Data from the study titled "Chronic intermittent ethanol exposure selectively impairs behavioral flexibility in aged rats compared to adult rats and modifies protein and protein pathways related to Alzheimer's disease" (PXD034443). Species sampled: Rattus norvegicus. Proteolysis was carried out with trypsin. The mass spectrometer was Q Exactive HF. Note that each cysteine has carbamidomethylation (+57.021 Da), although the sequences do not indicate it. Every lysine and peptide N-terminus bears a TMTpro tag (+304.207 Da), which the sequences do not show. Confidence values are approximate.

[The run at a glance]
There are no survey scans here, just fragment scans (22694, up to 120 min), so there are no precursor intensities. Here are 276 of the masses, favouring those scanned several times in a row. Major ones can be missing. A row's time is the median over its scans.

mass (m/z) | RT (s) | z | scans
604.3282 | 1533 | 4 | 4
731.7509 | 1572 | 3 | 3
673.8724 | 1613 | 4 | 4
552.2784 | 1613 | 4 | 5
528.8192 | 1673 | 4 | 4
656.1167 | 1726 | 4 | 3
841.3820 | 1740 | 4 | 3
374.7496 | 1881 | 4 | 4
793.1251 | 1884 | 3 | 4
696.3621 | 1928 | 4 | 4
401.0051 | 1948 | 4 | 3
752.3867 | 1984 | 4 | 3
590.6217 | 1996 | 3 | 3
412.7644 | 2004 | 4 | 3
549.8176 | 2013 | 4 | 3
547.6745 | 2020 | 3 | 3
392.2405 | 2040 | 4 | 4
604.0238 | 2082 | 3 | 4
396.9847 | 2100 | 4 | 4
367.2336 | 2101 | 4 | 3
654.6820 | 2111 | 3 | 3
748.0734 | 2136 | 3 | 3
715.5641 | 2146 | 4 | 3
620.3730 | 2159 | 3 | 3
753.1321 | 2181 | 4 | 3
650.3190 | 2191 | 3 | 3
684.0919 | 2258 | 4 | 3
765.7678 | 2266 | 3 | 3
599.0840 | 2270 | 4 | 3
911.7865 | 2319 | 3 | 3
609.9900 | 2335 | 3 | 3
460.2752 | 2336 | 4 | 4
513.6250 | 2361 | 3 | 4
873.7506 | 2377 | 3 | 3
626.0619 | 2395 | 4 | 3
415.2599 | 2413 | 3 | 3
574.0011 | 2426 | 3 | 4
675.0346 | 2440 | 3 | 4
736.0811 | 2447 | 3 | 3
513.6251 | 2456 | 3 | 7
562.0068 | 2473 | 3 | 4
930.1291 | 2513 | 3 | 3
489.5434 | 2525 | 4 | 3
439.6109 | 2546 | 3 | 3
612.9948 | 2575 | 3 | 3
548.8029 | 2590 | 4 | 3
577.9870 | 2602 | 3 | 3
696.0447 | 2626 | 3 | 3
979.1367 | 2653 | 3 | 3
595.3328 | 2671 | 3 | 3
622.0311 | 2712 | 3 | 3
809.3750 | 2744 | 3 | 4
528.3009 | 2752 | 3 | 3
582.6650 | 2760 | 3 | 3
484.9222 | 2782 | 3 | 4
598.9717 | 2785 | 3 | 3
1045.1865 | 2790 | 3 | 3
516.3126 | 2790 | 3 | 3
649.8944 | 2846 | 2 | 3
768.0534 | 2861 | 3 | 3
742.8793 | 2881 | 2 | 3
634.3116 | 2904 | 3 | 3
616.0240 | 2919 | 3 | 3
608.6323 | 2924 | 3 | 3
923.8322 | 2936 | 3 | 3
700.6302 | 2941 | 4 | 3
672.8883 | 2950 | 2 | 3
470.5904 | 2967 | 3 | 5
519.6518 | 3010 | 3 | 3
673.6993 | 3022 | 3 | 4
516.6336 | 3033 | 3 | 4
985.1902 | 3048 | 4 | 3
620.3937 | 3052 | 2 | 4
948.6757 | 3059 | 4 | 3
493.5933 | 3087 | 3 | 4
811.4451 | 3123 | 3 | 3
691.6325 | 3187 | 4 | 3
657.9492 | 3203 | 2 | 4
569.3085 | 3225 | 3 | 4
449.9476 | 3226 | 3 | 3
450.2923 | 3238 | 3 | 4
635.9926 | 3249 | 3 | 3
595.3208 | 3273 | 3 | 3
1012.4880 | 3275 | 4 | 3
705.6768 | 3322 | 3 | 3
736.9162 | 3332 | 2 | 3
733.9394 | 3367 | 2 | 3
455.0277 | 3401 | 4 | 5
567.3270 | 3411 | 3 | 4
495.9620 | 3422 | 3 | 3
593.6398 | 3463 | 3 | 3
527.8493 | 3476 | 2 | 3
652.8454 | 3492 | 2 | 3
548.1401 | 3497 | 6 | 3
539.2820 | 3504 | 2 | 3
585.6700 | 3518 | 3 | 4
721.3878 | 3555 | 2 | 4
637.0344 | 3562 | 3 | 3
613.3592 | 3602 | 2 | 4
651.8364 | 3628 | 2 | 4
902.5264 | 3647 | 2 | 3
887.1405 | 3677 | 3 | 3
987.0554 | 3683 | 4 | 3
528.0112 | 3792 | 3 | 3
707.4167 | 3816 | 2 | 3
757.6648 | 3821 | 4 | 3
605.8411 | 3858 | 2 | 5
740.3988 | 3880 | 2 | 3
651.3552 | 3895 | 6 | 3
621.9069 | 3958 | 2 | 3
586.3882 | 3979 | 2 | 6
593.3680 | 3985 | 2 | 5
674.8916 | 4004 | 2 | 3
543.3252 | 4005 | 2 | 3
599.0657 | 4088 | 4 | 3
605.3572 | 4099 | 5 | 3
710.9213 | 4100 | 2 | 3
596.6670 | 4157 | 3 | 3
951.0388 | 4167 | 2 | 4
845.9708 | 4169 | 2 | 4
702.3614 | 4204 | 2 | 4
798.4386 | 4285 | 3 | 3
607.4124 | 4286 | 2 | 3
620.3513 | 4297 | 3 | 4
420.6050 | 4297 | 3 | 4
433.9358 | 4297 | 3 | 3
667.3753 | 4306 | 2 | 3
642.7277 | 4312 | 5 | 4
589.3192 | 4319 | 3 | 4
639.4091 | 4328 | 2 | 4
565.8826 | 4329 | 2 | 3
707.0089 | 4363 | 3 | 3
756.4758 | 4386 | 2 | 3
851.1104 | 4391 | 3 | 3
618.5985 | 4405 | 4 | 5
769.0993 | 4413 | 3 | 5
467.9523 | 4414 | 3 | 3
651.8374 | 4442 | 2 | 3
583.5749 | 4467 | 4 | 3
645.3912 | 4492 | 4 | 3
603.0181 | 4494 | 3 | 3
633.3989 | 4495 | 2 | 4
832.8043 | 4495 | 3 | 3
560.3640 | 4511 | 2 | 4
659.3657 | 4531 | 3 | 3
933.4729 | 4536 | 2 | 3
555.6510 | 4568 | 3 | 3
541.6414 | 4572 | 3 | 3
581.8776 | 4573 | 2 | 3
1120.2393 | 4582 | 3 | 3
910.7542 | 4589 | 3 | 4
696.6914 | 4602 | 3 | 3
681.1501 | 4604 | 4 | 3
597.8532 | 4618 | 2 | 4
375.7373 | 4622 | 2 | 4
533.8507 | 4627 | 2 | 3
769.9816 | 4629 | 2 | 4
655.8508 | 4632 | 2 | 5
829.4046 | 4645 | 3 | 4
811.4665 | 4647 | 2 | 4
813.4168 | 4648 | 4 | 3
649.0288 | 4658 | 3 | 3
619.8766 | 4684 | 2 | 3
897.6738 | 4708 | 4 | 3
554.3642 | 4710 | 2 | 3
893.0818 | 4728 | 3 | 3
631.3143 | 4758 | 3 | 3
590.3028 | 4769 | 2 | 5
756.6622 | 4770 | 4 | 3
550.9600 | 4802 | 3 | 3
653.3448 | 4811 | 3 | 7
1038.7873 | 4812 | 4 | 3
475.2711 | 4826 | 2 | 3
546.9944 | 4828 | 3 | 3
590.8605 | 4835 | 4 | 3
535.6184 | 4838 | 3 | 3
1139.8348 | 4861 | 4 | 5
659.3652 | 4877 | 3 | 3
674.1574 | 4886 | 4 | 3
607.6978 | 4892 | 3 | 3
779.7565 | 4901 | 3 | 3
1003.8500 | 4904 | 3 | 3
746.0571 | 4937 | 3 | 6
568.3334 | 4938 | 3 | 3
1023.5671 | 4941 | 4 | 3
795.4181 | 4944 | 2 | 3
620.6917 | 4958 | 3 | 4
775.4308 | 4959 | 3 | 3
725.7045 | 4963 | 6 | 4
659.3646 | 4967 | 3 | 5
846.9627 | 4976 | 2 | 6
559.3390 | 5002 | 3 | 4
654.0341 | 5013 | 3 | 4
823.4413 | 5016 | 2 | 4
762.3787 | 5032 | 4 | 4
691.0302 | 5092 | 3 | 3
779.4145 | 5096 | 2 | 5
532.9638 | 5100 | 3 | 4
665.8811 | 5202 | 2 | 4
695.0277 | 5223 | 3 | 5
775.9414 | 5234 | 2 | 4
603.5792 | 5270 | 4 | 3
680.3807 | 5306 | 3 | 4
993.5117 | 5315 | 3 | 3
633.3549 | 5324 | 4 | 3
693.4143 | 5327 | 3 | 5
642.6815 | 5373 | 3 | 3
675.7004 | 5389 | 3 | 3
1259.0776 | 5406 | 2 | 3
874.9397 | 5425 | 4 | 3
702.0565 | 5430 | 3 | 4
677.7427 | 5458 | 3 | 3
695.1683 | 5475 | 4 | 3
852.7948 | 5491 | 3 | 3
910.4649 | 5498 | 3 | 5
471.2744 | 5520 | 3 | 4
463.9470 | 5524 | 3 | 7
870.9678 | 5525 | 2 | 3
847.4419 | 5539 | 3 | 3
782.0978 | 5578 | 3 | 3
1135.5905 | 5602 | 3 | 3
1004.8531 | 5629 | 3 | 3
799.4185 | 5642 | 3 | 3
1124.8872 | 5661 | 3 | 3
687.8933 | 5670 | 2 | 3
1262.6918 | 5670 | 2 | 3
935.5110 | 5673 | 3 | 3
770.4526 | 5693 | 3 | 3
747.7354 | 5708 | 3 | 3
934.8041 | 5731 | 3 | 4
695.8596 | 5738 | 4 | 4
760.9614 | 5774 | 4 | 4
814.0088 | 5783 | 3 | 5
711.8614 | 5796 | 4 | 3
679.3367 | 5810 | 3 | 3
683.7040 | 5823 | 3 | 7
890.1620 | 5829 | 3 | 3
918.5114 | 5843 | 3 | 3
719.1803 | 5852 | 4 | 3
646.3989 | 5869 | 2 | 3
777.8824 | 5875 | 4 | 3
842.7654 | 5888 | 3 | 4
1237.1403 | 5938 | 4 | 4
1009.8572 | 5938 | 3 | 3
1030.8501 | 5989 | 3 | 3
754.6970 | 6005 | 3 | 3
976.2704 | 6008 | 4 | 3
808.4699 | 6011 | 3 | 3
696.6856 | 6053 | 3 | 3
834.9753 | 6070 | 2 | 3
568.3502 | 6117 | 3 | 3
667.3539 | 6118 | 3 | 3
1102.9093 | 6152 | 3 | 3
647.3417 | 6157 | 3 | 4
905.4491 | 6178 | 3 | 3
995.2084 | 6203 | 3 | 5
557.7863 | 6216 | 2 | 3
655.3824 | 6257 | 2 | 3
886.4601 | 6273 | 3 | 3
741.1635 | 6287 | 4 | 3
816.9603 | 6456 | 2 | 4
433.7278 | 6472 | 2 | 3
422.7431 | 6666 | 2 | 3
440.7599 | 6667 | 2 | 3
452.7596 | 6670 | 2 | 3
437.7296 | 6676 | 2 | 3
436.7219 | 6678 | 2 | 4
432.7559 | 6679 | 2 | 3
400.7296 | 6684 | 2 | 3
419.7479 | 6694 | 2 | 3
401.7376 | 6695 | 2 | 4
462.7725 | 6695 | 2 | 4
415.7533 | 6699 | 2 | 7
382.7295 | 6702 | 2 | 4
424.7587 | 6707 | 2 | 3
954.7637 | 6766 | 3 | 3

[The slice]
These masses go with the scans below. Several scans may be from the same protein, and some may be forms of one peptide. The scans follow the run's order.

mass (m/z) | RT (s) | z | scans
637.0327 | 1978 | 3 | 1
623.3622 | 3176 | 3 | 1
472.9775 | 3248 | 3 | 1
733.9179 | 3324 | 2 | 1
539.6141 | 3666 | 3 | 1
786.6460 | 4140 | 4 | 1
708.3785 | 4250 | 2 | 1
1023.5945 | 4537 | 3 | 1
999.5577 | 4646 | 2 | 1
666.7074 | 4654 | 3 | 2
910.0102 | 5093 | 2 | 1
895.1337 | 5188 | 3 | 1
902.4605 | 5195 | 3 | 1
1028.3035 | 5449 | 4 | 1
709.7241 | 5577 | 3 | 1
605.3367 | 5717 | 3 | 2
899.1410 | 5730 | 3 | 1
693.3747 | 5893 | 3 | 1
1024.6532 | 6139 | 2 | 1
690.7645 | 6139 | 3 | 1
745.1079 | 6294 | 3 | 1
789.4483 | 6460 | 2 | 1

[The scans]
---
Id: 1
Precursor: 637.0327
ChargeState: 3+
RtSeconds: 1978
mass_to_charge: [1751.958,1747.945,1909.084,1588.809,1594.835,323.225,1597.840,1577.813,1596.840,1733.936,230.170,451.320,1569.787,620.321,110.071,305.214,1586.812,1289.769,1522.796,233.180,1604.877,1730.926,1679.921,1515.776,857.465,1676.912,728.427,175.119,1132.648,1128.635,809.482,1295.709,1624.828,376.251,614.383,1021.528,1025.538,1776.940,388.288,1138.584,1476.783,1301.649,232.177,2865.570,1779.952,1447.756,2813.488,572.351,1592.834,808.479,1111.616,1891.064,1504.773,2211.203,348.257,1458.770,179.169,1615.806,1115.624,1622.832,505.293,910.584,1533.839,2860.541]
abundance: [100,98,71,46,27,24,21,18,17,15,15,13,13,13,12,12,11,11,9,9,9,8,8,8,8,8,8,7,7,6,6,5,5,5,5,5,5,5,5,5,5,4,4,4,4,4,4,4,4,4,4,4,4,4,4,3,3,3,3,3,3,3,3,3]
Proposed peptides:
- EAIPNRFYYK 50%
Identified fragments: precursor at 1909.084; y1 at 451.320; tag ion at 305.214; b7 at 1132.648; b8 at 1295.709; y2 at 614.383; b9 at 1458.770; b7-NH3 at 1115.624; b2 at 505.293

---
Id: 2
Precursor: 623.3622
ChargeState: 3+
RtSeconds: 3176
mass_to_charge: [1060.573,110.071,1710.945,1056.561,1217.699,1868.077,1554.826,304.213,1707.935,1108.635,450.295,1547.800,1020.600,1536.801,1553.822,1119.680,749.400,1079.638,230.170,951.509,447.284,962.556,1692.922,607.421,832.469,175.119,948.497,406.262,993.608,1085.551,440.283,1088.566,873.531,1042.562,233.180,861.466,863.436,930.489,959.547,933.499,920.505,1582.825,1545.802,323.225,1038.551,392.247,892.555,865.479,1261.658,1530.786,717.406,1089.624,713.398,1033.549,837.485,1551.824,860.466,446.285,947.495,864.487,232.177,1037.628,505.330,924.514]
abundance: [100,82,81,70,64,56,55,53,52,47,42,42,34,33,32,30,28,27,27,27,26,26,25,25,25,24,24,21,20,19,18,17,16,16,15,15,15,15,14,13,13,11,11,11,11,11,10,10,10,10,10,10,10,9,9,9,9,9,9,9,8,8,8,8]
Proposed peptides:
- SLEPSLDNTRK 85%
Identified fragments: precursor at 1868.077; y2++ at 304.213; y2 at 607.421; y5-NH3 at 920.505; b1 at 392.247; b9 at 1261.658; b2 at 505.330

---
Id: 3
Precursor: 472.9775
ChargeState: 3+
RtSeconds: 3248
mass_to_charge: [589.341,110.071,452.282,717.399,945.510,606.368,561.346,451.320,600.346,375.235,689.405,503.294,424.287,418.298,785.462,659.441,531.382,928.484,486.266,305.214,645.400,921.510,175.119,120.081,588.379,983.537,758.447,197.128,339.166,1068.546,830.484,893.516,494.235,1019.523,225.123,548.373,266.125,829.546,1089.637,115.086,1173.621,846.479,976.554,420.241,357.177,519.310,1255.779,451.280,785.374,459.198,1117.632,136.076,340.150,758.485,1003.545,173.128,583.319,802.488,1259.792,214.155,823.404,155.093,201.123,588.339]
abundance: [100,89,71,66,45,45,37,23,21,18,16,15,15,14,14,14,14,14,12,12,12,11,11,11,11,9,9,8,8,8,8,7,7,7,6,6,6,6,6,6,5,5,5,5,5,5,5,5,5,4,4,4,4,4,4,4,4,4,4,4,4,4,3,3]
Proposed peptides:
- LLQLGHK 99%
Identified fragments: imm H at 110.071; y1 at 451.320; b1 at 418.298; b3 at 659.441; b2 at 531.382; tag ion at 305.214; y3 at 645.400; y2 at 588.379; b5 at 829.546; y4 at 758.485

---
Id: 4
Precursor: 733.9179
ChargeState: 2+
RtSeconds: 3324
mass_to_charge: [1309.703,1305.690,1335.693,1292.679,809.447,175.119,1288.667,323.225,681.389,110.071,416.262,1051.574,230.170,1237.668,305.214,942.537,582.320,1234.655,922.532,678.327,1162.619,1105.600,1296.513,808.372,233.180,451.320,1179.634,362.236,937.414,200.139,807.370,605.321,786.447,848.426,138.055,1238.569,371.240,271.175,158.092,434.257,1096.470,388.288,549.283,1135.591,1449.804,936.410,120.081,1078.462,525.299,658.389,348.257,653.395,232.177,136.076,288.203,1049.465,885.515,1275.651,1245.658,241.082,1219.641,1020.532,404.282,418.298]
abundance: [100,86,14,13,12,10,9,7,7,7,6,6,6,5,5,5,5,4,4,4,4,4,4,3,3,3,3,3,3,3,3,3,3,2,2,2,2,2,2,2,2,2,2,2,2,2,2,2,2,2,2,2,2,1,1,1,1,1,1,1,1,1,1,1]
Proposed peptides:
- GYGVQIEQIR 99%
Identified fragments: b5 at 809.447; y1 at 175.119; b4 at 681.389; y3 at 416.262; b7 at 1051.574; tag ion at 305.214; y8 at 942.537; b3 at 582.320; b6 at 922.532; y9 at 1105.600; b8 at 1179.634; b1 at 362.236; y6 at 786.447; y2-NH3 at 271.175; y1-NH3 at 158.092; y7-H2O++ at 434.257; b2 at 525.299; y5 at 658.389; a4 at 653.395; imm Y at 136.076; y2 at 288.203; y7 at 885.515

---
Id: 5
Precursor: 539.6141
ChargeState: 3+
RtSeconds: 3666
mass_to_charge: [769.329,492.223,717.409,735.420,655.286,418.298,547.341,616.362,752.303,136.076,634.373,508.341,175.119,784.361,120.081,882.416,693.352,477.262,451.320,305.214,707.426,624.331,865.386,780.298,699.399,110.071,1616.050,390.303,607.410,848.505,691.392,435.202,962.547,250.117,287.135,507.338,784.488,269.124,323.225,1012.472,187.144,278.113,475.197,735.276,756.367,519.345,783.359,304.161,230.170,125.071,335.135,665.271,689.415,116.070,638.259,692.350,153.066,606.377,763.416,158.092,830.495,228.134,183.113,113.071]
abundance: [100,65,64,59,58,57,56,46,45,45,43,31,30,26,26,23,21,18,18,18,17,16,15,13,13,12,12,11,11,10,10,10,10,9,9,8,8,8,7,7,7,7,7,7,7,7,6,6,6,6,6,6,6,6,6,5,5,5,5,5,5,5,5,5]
Proposed peptides:
- LESTLNYGMER 99%
Identified fragments: y6 at 769.329; y4 at 492.223; b4-H2O at 717.409; b4 at 735.420; y5 at 655.286; b1 at 418.298; b2 at 547.341; b3-H2O at 616.362; y6-NH3 at 752.303; imm Y at 136.076; b3 at 634.373; y1 at 175.119; y7 at 882.416; tag ion at 305.214; a4 at 707.426; y7-NH3 at 865.386; a1 at 390.303; b5 at 848.505; y3 at 435.202; b6 at 962.547; int. NY-CO at 250.117; y2-NH3 at 287.135; int. NY at 278.113; y4-NH3 at 475.197; a2 at 519.345; y2 at 304.161; int. NYG at 335.135; y5-NH3 at 638.259; a3 at 606.377; y1-NH3 at 158.092; b5-H2O at 830.495; int. LN at 228.134

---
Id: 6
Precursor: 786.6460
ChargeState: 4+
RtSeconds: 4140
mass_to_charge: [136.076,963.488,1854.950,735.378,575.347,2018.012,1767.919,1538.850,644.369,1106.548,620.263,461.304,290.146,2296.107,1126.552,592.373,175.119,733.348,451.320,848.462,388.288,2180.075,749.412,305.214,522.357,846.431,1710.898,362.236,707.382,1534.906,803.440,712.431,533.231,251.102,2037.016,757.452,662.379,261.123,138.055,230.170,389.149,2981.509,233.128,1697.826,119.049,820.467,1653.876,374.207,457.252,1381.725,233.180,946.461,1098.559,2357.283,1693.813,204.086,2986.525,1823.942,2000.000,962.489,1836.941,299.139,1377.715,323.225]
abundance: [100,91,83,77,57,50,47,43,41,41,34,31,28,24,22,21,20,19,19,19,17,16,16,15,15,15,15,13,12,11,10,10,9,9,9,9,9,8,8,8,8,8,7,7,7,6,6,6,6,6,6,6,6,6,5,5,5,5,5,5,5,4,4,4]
Proposed peptides:
- GVNCIDYYSGGDKPYLISGADDR 99%
Identified fragments: imm Y at 136.076; b6 at 963.488; y15 at 1854.950; b4 at 735.378; b3 at 575.347; y16 at 2018.012; y14 at 1767.919; y11 at 1538.850; y10 at 1106.548; y6 at 620.263; b2 at 461.304; y2 at 290.146; y18 at 2296.107; b7 at 1126.552; y1 at 175.119; y7 at 733.348; b5 at 848.462; tag ion at 305.214; y8 at 846.431; y13 at 1710.898; b1 at 362.236; a4 at 707.382; y5 at 533.231; int. YS at 251.102; int. GGDK at 662.379; int. PY at 261.123; int. CID at 389.149; int. PY-CO at 233.128; a5 at 820.467; y12 at 1653.876; int. PYL at 374.207; b6-NH3 at 946.461; a7 at 1098.559; y16-H2O at 2000.000; y15-H2O at 1836.941

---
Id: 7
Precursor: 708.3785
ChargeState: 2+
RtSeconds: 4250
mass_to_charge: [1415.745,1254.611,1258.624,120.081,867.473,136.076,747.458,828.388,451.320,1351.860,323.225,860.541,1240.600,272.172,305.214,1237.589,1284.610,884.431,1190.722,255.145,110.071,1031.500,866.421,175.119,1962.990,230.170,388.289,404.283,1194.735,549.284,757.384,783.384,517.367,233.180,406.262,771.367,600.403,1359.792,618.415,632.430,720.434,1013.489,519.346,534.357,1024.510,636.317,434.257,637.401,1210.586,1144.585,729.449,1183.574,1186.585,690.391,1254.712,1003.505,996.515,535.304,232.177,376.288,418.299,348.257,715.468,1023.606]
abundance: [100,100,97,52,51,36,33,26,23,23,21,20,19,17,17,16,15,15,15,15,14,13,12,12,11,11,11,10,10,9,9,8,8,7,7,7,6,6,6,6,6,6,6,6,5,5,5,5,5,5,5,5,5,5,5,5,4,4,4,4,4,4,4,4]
Proposed peptides:
- EDSFTFIPR 99%
Identified fragments: precursor at 1415.745; imm F at 120.081; y7 at 867.473; y2 at 272.172; tag ion at 305.214; b5 at 884.431; y2-NH3 at 255.145; b6 at 1031.500; b5-H2O at 866.421; y1 at 175.119; b2 at 549.284; b4 at 783.384; a1 at 406.262; b6-H2O at 1013.489; b3 at 636.317; b1 at 434.257; b7 at 1144.585; a6 at 1003.505

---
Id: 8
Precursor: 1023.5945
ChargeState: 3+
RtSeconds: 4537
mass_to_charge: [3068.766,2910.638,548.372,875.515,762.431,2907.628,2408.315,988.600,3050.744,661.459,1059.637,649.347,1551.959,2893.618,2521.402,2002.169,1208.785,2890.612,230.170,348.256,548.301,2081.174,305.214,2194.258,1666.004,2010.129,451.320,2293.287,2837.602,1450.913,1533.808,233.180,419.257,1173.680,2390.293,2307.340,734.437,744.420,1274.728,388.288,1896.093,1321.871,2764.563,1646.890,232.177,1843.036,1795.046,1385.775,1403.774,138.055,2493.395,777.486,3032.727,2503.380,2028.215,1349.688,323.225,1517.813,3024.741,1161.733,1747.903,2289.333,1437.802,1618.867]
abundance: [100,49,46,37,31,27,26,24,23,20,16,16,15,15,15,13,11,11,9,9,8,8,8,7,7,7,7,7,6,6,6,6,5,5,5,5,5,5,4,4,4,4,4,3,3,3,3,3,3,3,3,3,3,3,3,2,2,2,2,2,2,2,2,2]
Proposed peptides:
- NETIILANTENTELKDLPK 99%
Identified fragments: precursor at 3068.766; y2 at 548.372; b5 at 875.515; b4 at 762.431; b16 at 2408.315; b6 at 988.600; y3 at 661.459; b7 at 1059.637; b3 at 649.347; y8 at 1551.959; b17 at 2521.402; y5 at 1208.785; b2 at 548.301; y13 at 2081.174; tag ion at 305.214; y14 at 2194.258; y9 at 1666.004; y12 at 2010.129; y1 at 451.320; b15 at 2293.287; y7 at 1450.913; b1 at 419.257; b8 at 1173.680; b16-H2O at 2390.293; y15 at 2307.340; a4 at 734.437; b4-H2O at 744.420; b9 at 1274.728; y11 at 1896.093; y6 at 1321.871; y10 at 1795.046; b10 at 1403.774; a17 at 2493.395; b17-H2O at 2503.380; b11 at 1517.813; b13 at 1747.903; y15-H2O at 2289.333; b12 at 1618.867

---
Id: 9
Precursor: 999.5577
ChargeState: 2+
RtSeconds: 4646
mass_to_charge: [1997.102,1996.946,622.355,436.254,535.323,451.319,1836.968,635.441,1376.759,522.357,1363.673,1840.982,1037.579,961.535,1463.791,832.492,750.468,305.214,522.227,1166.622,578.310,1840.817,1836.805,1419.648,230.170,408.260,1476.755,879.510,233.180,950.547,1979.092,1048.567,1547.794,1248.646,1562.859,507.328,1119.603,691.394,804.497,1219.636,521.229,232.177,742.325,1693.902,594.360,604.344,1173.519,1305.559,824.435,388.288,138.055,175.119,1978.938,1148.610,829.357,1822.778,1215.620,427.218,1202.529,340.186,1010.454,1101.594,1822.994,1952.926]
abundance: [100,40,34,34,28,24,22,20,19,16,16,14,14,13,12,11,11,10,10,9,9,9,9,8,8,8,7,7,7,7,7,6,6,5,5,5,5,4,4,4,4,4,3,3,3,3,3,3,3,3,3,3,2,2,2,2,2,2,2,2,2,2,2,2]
Proposed peptides:
- MVSPIESAEDLAK 99%
Identified fragments: b3 at 622.355; b1 at 436.254; b2 at 535.323; y1 at 451.319; y3 at 635.441; y10 at 1376.759; y2 at 522.357; b10 at 1363.673; y7 at 1037.579; b6 at 961.535; y11 at 1463.791; b5 at 832.492; y4 at 750.468; tag ion at 305.214; y8 at 1166.622; a1 at 408.260; b11 at 1476.755; y5 at 879.510; y6 at 950.547; b7 at 1048.567; b12 at 1547.794; b9 at 1248.646; y12 at 1562.859; a2 at 507.328; b8 at 1119.603; a5 at 804.497; a3 at 594.360; b3-H2O at 604.344; y8-H2O at 1148.610; int. SPIE at 427.218; int. PIE at 340.186; b8-H2O at 1101.594

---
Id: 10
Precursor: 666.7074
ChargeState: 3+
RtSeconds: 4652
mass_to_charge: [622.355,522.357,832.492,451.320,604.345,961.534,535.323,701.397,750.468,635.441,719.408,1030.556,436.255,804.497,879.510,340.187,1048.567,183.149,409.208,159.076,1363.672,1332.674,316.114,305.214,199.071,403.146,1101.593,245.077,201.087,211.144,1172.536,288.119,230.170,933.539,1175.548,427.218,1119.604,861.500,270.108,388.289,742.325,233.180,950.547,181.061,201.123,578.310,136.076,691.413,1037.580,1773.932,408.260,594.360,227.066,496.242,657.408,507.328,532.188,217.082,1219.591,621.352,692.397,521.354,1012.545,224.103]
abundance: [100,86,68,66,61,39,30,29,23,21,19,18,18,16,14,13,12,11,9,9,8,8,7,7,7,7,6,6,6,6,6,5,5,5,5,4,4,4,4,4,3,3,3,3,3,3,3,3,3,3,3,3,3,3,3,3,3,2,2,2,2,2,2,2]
The same neutral mass as scan 9, at another charge and at about the same time. The peaks in common include scan 9's b10, y1, y2, y3, y4, y5, y6 and y7.
Proposed peptides:
- MVSPIESAEDLAK 99%
Identified fragments: b3 at 622.355; y2 at 522.357; b5 at 832.492; y1 at 451.320; b3-H2O at 604.345; b6 at 961.534; b2 at 535.323; b4-H2O at 701.397; y4 at 750.468; y3 at 635.441; b4 at 719.408; b7-H2O at 1030.556; b1 at 436.255; a5 at 804.497; y5 at 879.510; int. PIE at 340.187; b7 at 1048.567; int. PI-CO at 183.149; int. SA at 159.076; b10 at 1363.672; int. AED at 316.114; tag ion at 305.214; int. ES-H2O at 199.071; int. SAED at 403.146; b8-H2O at 1101.593; int. ED at 245.077; int. AE at 201.087; int. PI at 211.144; int. ESA at 288.119; a6 at 933.539; int. SPIE at 427.218; b8 at 1119.604; y5-H2O at 861.500; int. ESA-H2O at 270.108; y6 at 950.547; a4 at 691.413; y7 at 1037.580; a1 at 408.260; a3 at 594.360; int. ED-H2O at 227.066; a2 at 507.328; int. ES at 217.082

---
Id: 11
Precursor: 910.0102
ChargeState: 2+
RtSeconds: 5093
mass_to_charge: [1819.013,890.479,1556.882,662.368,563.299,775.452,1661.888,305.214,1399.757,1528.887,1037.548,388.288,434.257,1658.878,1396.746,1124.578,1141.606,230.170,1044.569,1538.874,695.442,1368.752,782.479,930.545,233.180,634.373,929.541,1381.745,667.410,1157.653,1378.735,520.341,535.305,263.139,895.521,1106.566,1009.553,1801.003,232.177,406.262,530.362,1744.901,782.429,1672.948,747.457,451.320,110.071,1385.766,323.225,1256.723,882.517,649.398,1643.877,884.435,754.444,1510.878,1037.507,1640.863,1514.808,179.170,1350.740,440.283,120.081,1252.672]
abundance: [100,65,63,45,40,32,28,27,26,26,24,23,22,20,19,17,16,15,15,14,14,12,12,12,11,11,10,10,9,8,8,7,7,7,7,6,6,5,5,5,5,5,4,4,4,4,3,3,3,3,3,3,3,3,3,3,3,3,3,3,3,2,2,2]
Proposed peptides:
- EEVIDFSKPF 99%
Identified fragments: precursor at 1819.013; b5 at 890.479; b8 at 1556.882; b3 at 662.368; b2 at 563.299; b4 at 775.452; tag ion at 305.214; a8 at 1528.887; b6 at 1037.548; b1 at 434.257; b7 at 1124.578; y6 at 1044.569; b8-H2O at 1538.874; y3 at 695.442; y4 at 782.479; y5 iso1 at 930.545; a3 at 634.373; y5 at 929.541; int. FSK at 667.410; y7 at 1157.653; int. SK at 520.341; a2 at 535.305; y2 at 263.139; b7-H2O at 1106.566; a6 at 1009.553; a1 at 406.262; int. KP at 530.362; a4 at 747.457; y9 at 1385.766; y8 at 1256.723; int. FSK-H2O at 649.398; imm F at 120.081

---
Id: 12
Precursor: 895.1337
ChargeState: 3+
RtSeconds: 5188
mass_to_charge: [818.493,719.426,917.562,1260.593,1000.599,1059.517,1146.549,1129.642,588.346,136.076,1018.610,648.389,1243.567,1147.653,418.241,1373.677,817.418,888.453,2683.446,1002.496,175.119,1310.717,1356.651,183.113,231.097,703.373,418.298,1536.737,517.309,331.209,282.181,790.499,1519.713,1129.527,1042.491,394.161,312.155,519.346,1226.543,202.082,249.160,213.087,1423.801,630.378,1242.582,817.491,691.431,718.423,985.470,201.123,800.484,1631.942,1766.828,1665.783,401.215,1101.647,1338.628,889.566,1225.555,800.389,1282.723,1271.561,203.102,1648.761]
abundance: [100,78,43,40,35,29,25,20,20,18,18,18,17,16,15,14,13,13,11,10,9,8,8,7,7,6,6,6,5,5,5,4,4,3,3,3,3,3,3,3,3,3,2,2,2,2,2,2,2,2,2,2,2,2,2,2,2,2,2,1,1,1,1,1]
Proposed peptides:
- LTEAVVTEYLNSGNANDAVSGVR 99%
Identified fragments: b5 at 818.493; b4 at 719.426; b6 at 917.562; y13 at 1260.593; b7-H2O at 1000.599; y11 at 1059.517; y12 at 1146.549; b8-H2O at 1129.642; y6 at 588.346; imm Y at 136.076; b7 at 1018.610; b3 at 648.389; y13-NH3 at 1243.567; b8 at 1147.653; y4 at 418.241; y14 at 1373.677; y8 at 817.418; y9 at 888.453; y10 at 1002.496; y1 at 175.119; b9 at 1310.717; y14-NH3 at 1356.651; int. VT-H2O at 183.113; int. TE at 231.097; y7 at 703.373; b1 at 418.298; y15 at 1536.737; y5 at 517.309; y3 at 331.209; a5 at 790.499; y15-NH3 at 1519.713; y12-NH3 at 1129.527; y11-NH3 at 1042.491; int. TEY at 394.161; b2 at 519.346; int. NS at 202.082; int. TE-H2O at 213.087; b10 at 1423.801; b3-H2O at 630.378; y13-H2O at 1242.582; a4 at 691.431; y10-NH3 at 985.470; int. VT at 201.123; b5-H2O at 800.484; y17 at 1766.828; y16 at 1665.783; y4-NH3 at 401.215; a6 at 889.566; y8-NH3 at 800.389; a9 at 1282.723; int. TE-CO at 203.102; y16-NH3 at 1648.761

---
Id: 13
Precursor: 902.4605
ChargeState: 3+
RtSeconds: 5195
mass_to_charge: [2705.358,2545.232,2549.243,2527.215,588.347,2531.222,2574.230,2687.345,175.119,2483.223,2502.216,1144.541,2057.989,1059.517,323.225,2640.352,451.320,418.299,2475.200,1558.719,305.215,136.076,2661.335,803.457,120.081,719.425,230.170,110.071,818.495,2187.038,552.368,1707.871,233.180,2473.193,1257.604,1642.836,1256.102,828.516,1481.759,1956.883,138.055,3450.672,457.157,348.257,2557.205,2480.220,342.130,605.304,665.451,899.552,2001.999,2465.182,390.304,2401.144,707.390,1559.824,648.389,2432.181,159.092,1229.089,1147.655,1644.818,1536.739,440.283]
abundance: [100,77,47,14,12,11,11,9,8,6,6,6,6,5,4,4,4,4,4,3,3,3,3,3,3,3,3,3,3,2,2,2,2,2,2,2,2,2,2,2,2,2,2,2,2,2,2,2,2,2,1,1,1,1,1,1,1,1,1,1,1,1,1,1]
Against scan 12, this peptide measures about 21.98 Da heavier. Shared peaks include that scan's b1, b3, b4, b5, y1, y6, y11 and y15.
Proposed peptides:
- LTEAVVTEYLNSGNANDAVSGVR plus a sodium ion in place of a proton (+21.982 Da), site not determined 90%
Identified fragments: precursor at 2705.358; y6 at 588.347; y1 at 175.119; y22++ at 1144.541; y20 at 2057.989; y11 at 1059.517; b1 at 418.299; tag ion at 305.215; imm Y at 136.076; b4 at 719.425; b5 at 818.495; y21 at 2187.038; b6-H2O at 899.552; a1 at 390.304; b11 at 1559.824; b3 at 648.389; b21 at 2432.181; y15 at 1536.739

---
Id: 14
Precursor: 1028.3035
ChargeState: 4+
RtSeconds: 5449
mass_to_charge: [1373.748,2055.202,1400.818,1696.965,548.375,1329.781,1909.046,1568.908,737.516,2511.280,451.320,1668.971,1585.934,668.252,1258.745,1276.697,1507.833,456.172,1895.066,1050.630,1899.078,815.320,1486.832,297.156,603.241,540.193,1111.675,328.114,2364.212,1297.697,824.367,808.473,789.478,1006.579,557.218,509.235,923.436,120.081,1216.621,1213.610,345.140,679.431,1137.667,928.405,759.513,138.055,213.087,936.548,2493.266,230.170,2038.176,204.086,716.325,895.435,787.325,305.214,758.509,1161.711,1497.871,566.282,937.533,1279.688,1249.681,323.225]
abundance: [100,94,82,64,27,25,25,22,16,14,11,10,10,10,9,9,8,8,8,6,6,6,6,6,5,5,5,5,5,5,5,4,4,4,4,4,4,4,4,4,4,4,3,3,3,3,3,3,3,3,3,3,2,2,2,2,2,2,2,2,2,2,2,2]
Proposed peptides:
- KPGGYFAAPAQPDPDDQFIIPPELEEEVK 99%
Identified fragments: y9 at 1373.748; b8 at 1400.818; b11 at 1696.965; b7 at 1329.781; b13 at 1909.046; b10 at 1568.908; b1 at 737.516; b18 at 2511.280; y1 at 451.320; a11 at 1668.971; int. PDPDDQ at 668.252; b6 at 1258.745; y8 at 1276.697; int. PDDQ at 456.172; y10 at 1486.832; int. PAQ at 297.156; int. PDDQF at 603.241; int. PDPDD at 540.193; b5 at 1111.675; int. DPD at 328.114; b17 at 2364.212; y4 at 808.473; int. PAQPD at 509.235; imm F at 120.081; y3 at 679.431; int. PD at 213.087; b18-H2O at 2493.266; int. PDDQFI at 716.325; tag ion at 305.214; b9 at 1497.871; int. PPELE at 566.282

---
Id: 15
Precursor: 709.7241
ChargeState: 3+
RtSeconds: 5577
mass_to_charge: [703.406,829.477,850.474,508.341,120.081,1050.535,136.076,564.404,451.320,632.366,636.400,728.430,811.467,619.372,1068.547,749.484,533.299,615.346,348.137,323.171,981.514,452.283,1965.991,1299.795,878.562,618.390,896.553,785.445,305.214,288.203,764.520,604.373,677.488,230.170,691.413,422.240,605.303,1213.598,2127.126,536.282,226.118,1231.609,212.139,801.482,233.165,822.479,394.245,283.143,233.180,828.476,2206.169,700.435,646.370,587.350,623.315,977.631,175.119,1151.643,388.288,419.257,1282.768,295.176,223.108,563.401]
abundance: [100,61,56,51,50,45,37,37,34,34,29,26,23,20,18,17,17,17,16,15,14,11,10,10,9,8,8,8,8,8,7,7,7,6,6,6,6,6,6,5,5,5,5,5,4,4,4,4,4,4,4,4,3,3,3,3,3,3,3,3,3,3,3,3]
Proposed peptides:
- NNVAFMSYFLQGK 99%
Identified fragments: b4 at 703.406; b5 at 850.474; y2 at 508.341; imm F at 120.081; b7-H2O at 1050.535; imm Y at 136.076; y1 at 451.320; b3 at 632.366; y3 at 636.400; y3-NH3 at 619.372; b7 at 1068.547; y4 at 749.484; b2 at 533.299; b3-NH3 at 615.346; b6 at 981.514; y3-H2O at 618.390; y5 at 896.553; tag ion at 305.214; a3 at 604.373; b8-H2O at 1213.598; b8 at 1231.609; a5 at 822.479; b1 at 419.257

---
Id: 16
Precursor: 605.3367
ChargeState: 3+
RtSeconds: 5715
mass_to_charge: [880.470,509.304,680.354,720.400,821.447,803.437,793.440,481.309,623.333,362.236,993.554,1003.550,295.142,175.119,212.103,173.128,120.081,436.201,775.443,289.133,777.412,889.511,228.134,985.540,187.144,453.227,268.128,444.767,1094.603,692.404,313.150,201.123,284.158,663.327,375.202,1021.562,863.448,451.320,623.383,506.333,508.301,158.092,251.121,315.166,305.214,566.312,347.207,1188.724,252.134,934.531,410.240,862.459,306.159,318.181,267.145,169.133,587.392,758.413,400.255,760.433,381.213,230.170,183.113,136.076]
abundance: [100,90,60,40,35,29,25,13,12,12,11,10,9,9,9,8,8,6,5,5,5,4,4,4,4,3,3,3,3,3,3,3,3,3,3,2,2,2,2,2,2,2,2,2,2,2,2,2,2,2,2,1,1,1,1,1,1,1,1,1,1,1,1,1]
Proposed peptides:
- GFPNTISIGGLFMR 99%
Identified fragments: y8 at 880.470; b2 at 509.304; y6 at 680.354; b4 at 720.400; b5 at 821.447; b5-H2O at 803.437; y7 at 793.440; a2 at 481.309; y5 at 623.333; b1 at 362.236; y9 at 993.554; b7-H2O at 1003.550; int. PNT-H2O at 295.142; y1 at 175.119; int. PN at 212.103; int. IS-CO at 173.128; imm F at 120.081; y3-NH3 at 436.201; y2-NH3 at 289.133; int. IGG at 228.134; y3 at 453.227; y10 at 1094.603; a4 at 692.404; int. PNT at 313.150; int. IS at 201.123; y6-NH3 at 663.327; int. GGLF at 375.202; b7 at 1021.562; y8-NH3 at 863.448; y1-NH3 at 158.092; int. SIGG at 315.166; tag ion at 305.214; y4 at 566.312; b6 at 934.531; y8-H2O at 862.459; y2 at 306.159; int. GLF at 318.181; int. IS-H2O at 183.113

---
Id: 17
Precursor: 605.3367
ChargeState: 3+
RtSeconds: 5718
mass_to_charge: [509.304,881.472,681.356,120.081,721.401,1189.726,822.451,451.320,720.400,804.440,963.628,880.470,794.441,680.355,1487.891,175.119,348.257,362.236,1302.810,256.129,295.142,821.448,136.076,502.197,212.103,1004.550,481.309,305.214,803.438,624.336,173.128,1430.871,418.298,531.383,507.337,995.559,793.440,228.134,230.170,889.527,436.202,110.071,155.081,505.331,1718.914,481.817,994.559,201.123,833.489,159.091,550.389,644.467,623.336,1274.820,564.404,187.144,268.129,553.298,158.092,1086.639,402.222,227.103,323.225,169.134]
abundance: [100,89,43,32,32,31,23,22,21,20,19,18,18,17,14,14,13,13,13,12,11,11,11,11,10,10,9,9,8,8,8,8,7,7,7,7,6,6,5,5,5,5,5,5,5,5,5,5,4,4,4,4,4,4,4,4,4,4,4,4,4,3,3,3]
Same precursor as scan 16 and at about the same time. Shared peaks include scan 16's b2, b4, b5, y1, y5, y6, y7 and y8.
Proposed peptides:
- GFPNTISIGGLFMR 99%
Identified fragments: b2 at 509.304; imm F at 120.081; b4 at 720.400; y8 at 880.470; y6 at 680.355; y1 at 175.119; b1 at 362.236; b5 at 821.448; a2 at 481.309; tag ion at 305.214; b5-H2O at 803.438; y7 at 793.440; int. IGG at 228.134; y3-NH3 at 436.202; y5 at 623.336; y1-NH3 at 158.092

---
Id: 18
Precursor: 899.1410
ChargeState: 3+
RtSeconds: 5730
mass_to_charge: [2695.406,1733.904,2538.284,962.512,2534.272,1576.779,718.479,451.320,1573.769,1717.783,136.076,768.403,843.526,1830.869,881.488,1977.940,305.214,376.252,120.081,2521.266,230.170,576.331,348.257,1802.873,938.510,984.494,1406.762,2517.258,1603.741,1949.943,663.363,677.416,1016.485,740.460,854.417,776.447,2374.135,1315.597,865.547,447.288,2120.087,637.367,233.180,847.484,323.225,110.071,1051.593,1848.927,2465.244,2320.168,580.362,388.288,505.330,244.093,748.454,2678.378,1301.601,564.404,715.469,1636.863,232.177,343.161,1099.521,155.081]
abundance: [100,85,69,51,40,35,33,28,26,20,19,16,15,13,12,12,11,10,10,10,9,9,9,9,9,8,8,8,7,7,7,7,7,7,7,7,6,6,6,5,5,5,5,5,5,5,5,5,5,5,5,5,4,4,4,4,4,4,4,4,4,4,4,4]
Proposed peptides:
- AAESLADPTEYENLFPGLK with a sodium ion in place of a proton (+21.982 Da) (unlocalised) 90%
Identified fragments: precursor at 2695.406; y12 at 1733.904; b7 at 962.512; y4 at 718.479; y1 at 451.320; b13 at 1717.783; imm Y at 136.076; y10++ at 768.403; b14 at 1830.869; b15 at 1977.940; tag ion at 305.214; b1 at 376.252; imm F at 120.081; b3 at 576.331; a1 at 348.257; a14 at 1802.873; y9 at 1406.762; b12 at 1603.741; a15 at 1949.943; b4 at 663.363; b5 at 776.447; y5 at 865.547; b2 at 447.288; y16 at 2120.087; b6 at 847.484; y13 at 1848.927; y18 at 2320.168; a5 at 748.454; y2 at 564.404; y11 at 1636.863; int. PG at 155.081

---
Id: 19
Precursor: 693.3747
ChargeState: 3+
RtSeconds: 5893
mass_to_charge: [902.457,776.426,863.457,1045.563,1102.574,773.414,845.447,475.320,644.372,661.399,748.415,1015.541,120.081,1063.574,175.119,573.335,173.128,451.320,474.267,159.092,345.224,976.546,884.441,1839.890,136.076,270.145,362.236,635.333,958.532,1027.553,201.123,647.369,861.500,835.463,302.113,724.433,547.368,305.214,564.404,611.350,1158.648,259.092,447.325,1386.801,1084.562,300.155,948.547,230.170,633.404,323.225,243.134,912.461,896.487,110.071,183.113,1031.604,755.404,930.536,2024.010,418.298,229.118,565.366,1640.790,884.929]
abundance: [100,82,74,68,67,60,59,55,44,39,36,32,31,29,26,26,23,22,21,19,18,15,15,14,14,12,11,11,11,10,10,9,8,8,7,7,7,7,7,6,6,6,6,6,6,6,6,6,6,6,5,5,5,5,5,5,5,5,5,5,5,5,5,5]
Proposed peptides:
- GLWDSLSIEEAVEAVR 99%
Identified fragments: y8 at 902.457; b4 at 776.426; b5 at 863.457; b7-H2O at 1045.563; y10 at 1102.574; y7 at 773.414; b5-H2O at 845.447; b2 at 475.320; y6 at 644.372; b3 at 661.399; y9 at 1015.541; b7 at 1063.574; y1 at 175.119; y5 at 573.335; int. SL-CO at 173.128; y4 at 474.267; imm W at 159.092; y3 at 345.224; b6 at 976.546; y8-H2O at 884.441; b1 at 362.236; b6-H2O at 958.532; int. SL at 201.123; a5 at 835.463; int. WD at 302.113; tag ion at 305.214; b8-H2O at 1158.648; int. EE at 259.092; a2 at 447.325; y10-H2O at 1084.562; int. EAV at 300.155; a6 at 948.547; a3 at 633.404; int. IE at 243.134; int. SL-H2O at 183.113; y7-H2O at 755.404; int. VE at 229.118

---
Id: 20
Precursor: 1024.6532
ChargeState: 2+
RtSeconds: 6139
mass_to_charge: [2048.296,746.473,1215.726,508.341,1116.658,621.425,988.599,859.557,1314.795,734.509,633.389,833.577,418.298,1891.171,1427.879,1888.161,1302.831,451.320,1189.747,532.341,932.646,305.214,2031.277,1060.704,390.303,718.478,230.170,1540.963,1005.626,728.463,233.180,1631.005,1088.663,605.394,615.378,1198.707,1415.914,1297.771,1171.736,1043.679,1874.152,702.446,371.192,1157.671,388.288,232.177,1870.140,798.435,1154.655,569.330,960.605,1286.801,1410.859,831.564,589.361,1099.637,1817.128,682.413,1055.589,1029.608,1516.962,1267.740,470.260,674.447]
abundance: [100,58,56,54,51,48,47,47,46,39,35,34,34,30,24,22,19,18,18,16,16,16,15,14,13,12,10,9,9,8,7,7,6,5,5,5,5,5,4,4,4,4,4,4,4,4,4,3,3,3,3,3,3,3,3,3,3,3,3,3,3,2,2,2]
Proposed peptides:
- INTILEQVVILGK 99%
Identified fragments: precursor at 2048.296; b4 at 746.473; b8 at 1215.726; y2 at 508.341; b7 at 1116.658; y3 at 621.425; b6 at 988.599; b5 at 859.557; b9 at 1314.795; y4 at 734.509; b3 at 633.389; y5 at 833.577; b1 at 418.298; b10 at 1427.879; y9 at 1302.831; y1 at 451.320; y8 at 1189.747; b2 at 532.341; y6 at 932.646; tag ion at 305.214; y7 at 1060.704; a1 at 390.303; a4 at 718.478; b11 at 1540.963; b4-H2O at 728.463; y12 at 1631.005; a7 at 1088.663; a3 at 605.394; b3-H2O at 615.378; b8-NH3 at 1198.707; y10 at 1415.914; b9-NH3 at 1297.771; y8-H2O at 1171.736; y7-NH3 at 1043.679; int. LEQ at 371.192; a6 at 960.605; a9 at 1286.801; b10-NH3 at 1410.859; a5 at 831.564; b7-NH3 at 1099.637; y11 at 1516.962; int. LEQV at 470.260

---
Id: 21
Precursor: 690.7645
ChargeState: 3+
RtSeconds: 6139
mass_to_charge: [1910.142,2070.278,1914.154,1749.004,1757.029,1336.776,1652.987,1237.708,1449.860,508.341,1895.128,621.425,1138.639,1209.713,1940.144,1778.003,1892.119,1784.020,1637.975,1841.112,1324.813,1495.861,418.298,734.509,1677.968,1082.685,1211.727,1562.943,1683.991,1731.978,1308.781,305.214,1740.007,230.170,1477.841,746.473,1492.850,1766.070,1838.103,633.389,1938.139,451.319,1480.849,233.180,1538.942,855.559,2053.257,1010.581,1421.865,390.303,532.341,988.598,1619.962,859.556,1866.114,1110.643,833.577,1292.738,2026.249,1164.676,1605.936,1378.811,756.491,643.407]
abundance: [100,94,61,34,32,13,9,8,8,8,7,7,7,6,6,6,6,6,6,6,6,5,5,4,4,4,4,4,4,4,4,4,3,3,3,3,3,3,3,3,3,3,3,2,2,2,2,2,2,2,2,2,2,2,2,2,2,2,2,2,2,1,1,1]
Relative to scan 20, the neutral mass is about 21.98 Da heavier. Recurring here: scan 20's b3, b4, b5, y1, y2, y3, y4 and y5. Shifted by that mass: that scan's b6 to 1010.581, b7 to 1138.639, b8 to 1237.708, b9 to 1336.776, b10 to 1449.860.
Proposed peptides:
- INTILEQVVILGK and a sodium ion in place of a proton (+21.982 Da), position not fixed by the fragments 90%
Identified fragments: precursor at 2070.278; b9 at 1336.776; y12 at 1652.987; b8 at 1237.708; b10 at 1449.860; y2 at 508.341; y3 at 621.425; b7 at 1138.639; a8 at 1209.713; y9 at 1324.813; b1 at 418.298; y4 at 734.509; y8 at 1211.727; b11 at 1562.943; a9 at 1308.781; tag ion at 305.214; b4 at 746.473; b3 at 633.389; y1 at 451.319; y11 at 1538.942; b6 at 1010.581; a10 at 1421.865; a1 at 390.303; b2 at 532.341; b12 at 1619.962; b5 at 859.556; a7 at 1110.643; y5 at 833.577

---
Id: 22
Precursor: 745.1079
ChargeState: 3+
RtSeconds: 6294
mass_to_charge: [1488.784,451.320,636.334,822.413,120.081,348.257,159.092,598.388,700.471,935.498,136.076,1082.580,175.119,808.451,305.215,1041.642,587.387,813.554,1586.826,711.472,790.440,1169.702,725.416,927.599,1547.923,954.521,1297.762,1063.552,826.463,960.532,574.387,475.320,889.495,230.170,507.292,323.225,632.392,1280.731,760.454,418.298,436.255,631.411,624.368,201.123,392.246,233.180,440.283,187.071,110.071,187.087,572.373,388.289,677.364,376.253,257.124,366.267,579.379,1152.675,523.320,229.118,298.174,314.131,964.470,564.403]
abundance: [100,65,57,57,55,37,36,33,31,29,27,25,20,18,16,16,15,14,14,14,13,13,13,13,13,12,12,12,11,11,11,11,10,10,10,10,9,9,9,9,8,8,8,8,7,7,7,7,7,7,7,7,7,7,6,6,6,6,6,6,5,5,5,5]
Proposed peptides:
- AFTTTQQVLDLLFK 99%
Identified fragments: y1 at 451.320; imm F at 120.081; a1 at 348.257; y2 at 598.388; b7 at 1082.580; b5-H2O at 808.451; tag ion at 305.215; y3 at 711.472; b4 at 725.416; b6 at 954.521; b5 at 826.463; b3 at 624.368; b1 at 376.253; b2 at 523.320

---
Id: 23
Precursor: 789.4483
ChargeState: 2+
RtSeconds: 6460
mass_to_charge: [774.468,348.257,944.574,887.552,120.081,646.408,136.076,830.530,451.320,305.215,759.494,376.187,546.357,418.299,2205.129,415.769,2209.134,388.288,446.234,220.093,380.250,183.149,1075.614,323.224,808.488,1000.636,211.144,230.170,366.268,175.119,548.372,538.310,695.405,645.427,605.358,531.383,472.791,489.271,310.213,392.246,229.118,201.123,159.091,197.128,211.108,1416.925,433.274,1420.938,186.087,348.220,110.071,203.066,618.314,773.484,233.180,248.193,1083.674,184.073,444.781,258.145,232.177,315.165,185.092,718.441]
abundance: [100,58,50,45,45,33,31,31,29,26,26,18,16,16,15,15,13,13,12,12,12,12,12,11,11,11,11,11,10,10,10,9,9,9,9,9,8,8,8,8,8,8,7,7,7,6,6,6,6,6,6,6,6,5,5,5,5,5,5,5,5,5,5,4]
Proposed peptides:
- ILDIANMLGLSN 99%
Identified fragments: b6 at 944.574; b3 at 646.408; b5 at 830.530; tag ion at 305.215; b4 at 759.494; b1 at 418.299; y2 at 220.093; b7 at 1075.614; b2 at 531.383; y2-NH3 at 203.066; int. GLS at 258.145; y3-H2O at 315.165

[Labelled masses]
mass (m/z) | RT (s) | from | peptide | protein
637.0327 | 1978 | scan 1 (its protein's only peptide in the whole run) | EAIPNRFYYK (uncertain) | Enpp6, if the peptide is right (rests on one peptide)
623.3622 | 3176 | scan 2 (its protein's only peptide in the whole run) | SLEPSLDNTRK | Dispatched homolog 2 (Drosophila) (Predicted), isoform CRA_e (A6HPC4) (rests on one peptide)
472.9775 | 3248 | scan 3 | LLQLGHK | Phlpp1
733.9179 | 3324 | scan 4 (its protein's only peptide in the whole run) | GYGVQIEQIR | Adam17 (rests on one peptide)
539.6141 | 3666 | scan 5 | LESTLNYGMER | Copb2
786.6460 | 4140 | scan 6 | GVNCIDYYSGGDKPYLISGADDR | Copb2
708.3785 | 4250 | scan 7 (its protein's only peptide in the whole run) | EDSFTFIPR | Gucy1a2 (rests on one peptide)
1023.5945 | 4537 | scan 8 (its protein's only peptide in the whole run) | NETIILANTENTELKDLPK | Twf1 (rests on one peptide)
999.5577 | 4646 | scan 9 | MVSPIESAEDLAK | Gria3 (or a close relative)
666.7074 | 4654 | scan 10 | MVSPIESAEDLAK | Gria3 (or a close relative)
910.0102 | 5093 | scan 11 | EEVIDFSKPF | Gria3 (or a close relative)
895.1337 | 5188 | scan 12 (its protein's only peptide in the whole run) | LTEAVVTEYLNSGNANDAVSGVR | Eif4g2 (rests on one peptide)
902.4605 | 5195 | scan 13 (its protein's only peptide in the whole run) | LTEAVVTEYLNSGNANDAVSGVR with a sodium ion in place of a proton (+21.982 Da) (unlocalised) | Eif4g2 (rests on one peptide)
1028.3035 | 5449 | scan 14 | KPGGYFAAPAQPDPDDQFIIPPELEEEVK | Phlpp1
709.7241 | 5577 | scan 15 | NNVAFMSYFLQGK | Copb2
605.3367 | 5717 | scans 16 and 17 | GFPNTISIGGLFMR | Gria3
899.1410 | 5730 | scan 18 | AAESLADPTEYENLFPGLK, carrying a sodium ion in place of a proton (+21.982 Da) at an undetermined site | Copb2
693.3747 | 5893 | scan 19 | GLWDSLSIEEAVEAVR | Phlpp1
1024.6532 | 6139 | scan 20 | INTILEQVVILGK | Gria3
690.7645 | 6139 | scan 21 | INTILEQVVILGK with a sodium ion in place of a proton (+21.982 Da) (unlocalised) | Gria3
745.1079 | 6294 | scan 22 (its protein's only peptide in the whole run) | AFTTTQQVLDLLFK | Ralgds (rests on one peptide)
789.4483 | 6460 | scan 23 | ILDIANMLGLSN | Gosr2

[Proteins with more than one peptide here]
- Scans 3, 14 and 19: 3 peptides of PH domain leucine-rich repeat protein phosphatase 1 (Phlpp1, Q9WTR8). These scans cover residues 208-214, 1338-1353 and 1610-1638 of its 1696 residues.
- Scans 5, 6, 15 and 18: 4 peptides of Coatomer subunit beta' (Copb2, O35142). These scans cover residues 187-209, 263-273, 725-737 and 784-802 of its 905 residues.
- Scans 9, 10, 11, 16, 17, 20 and 21: 4 peptides of Glutamate receptor 3 (Gria3, P19492). These scans cover residues 23-36, 220-232, 510-519 and 655-667 of its 888 residues. 2 of the peptides could also come from a close relative.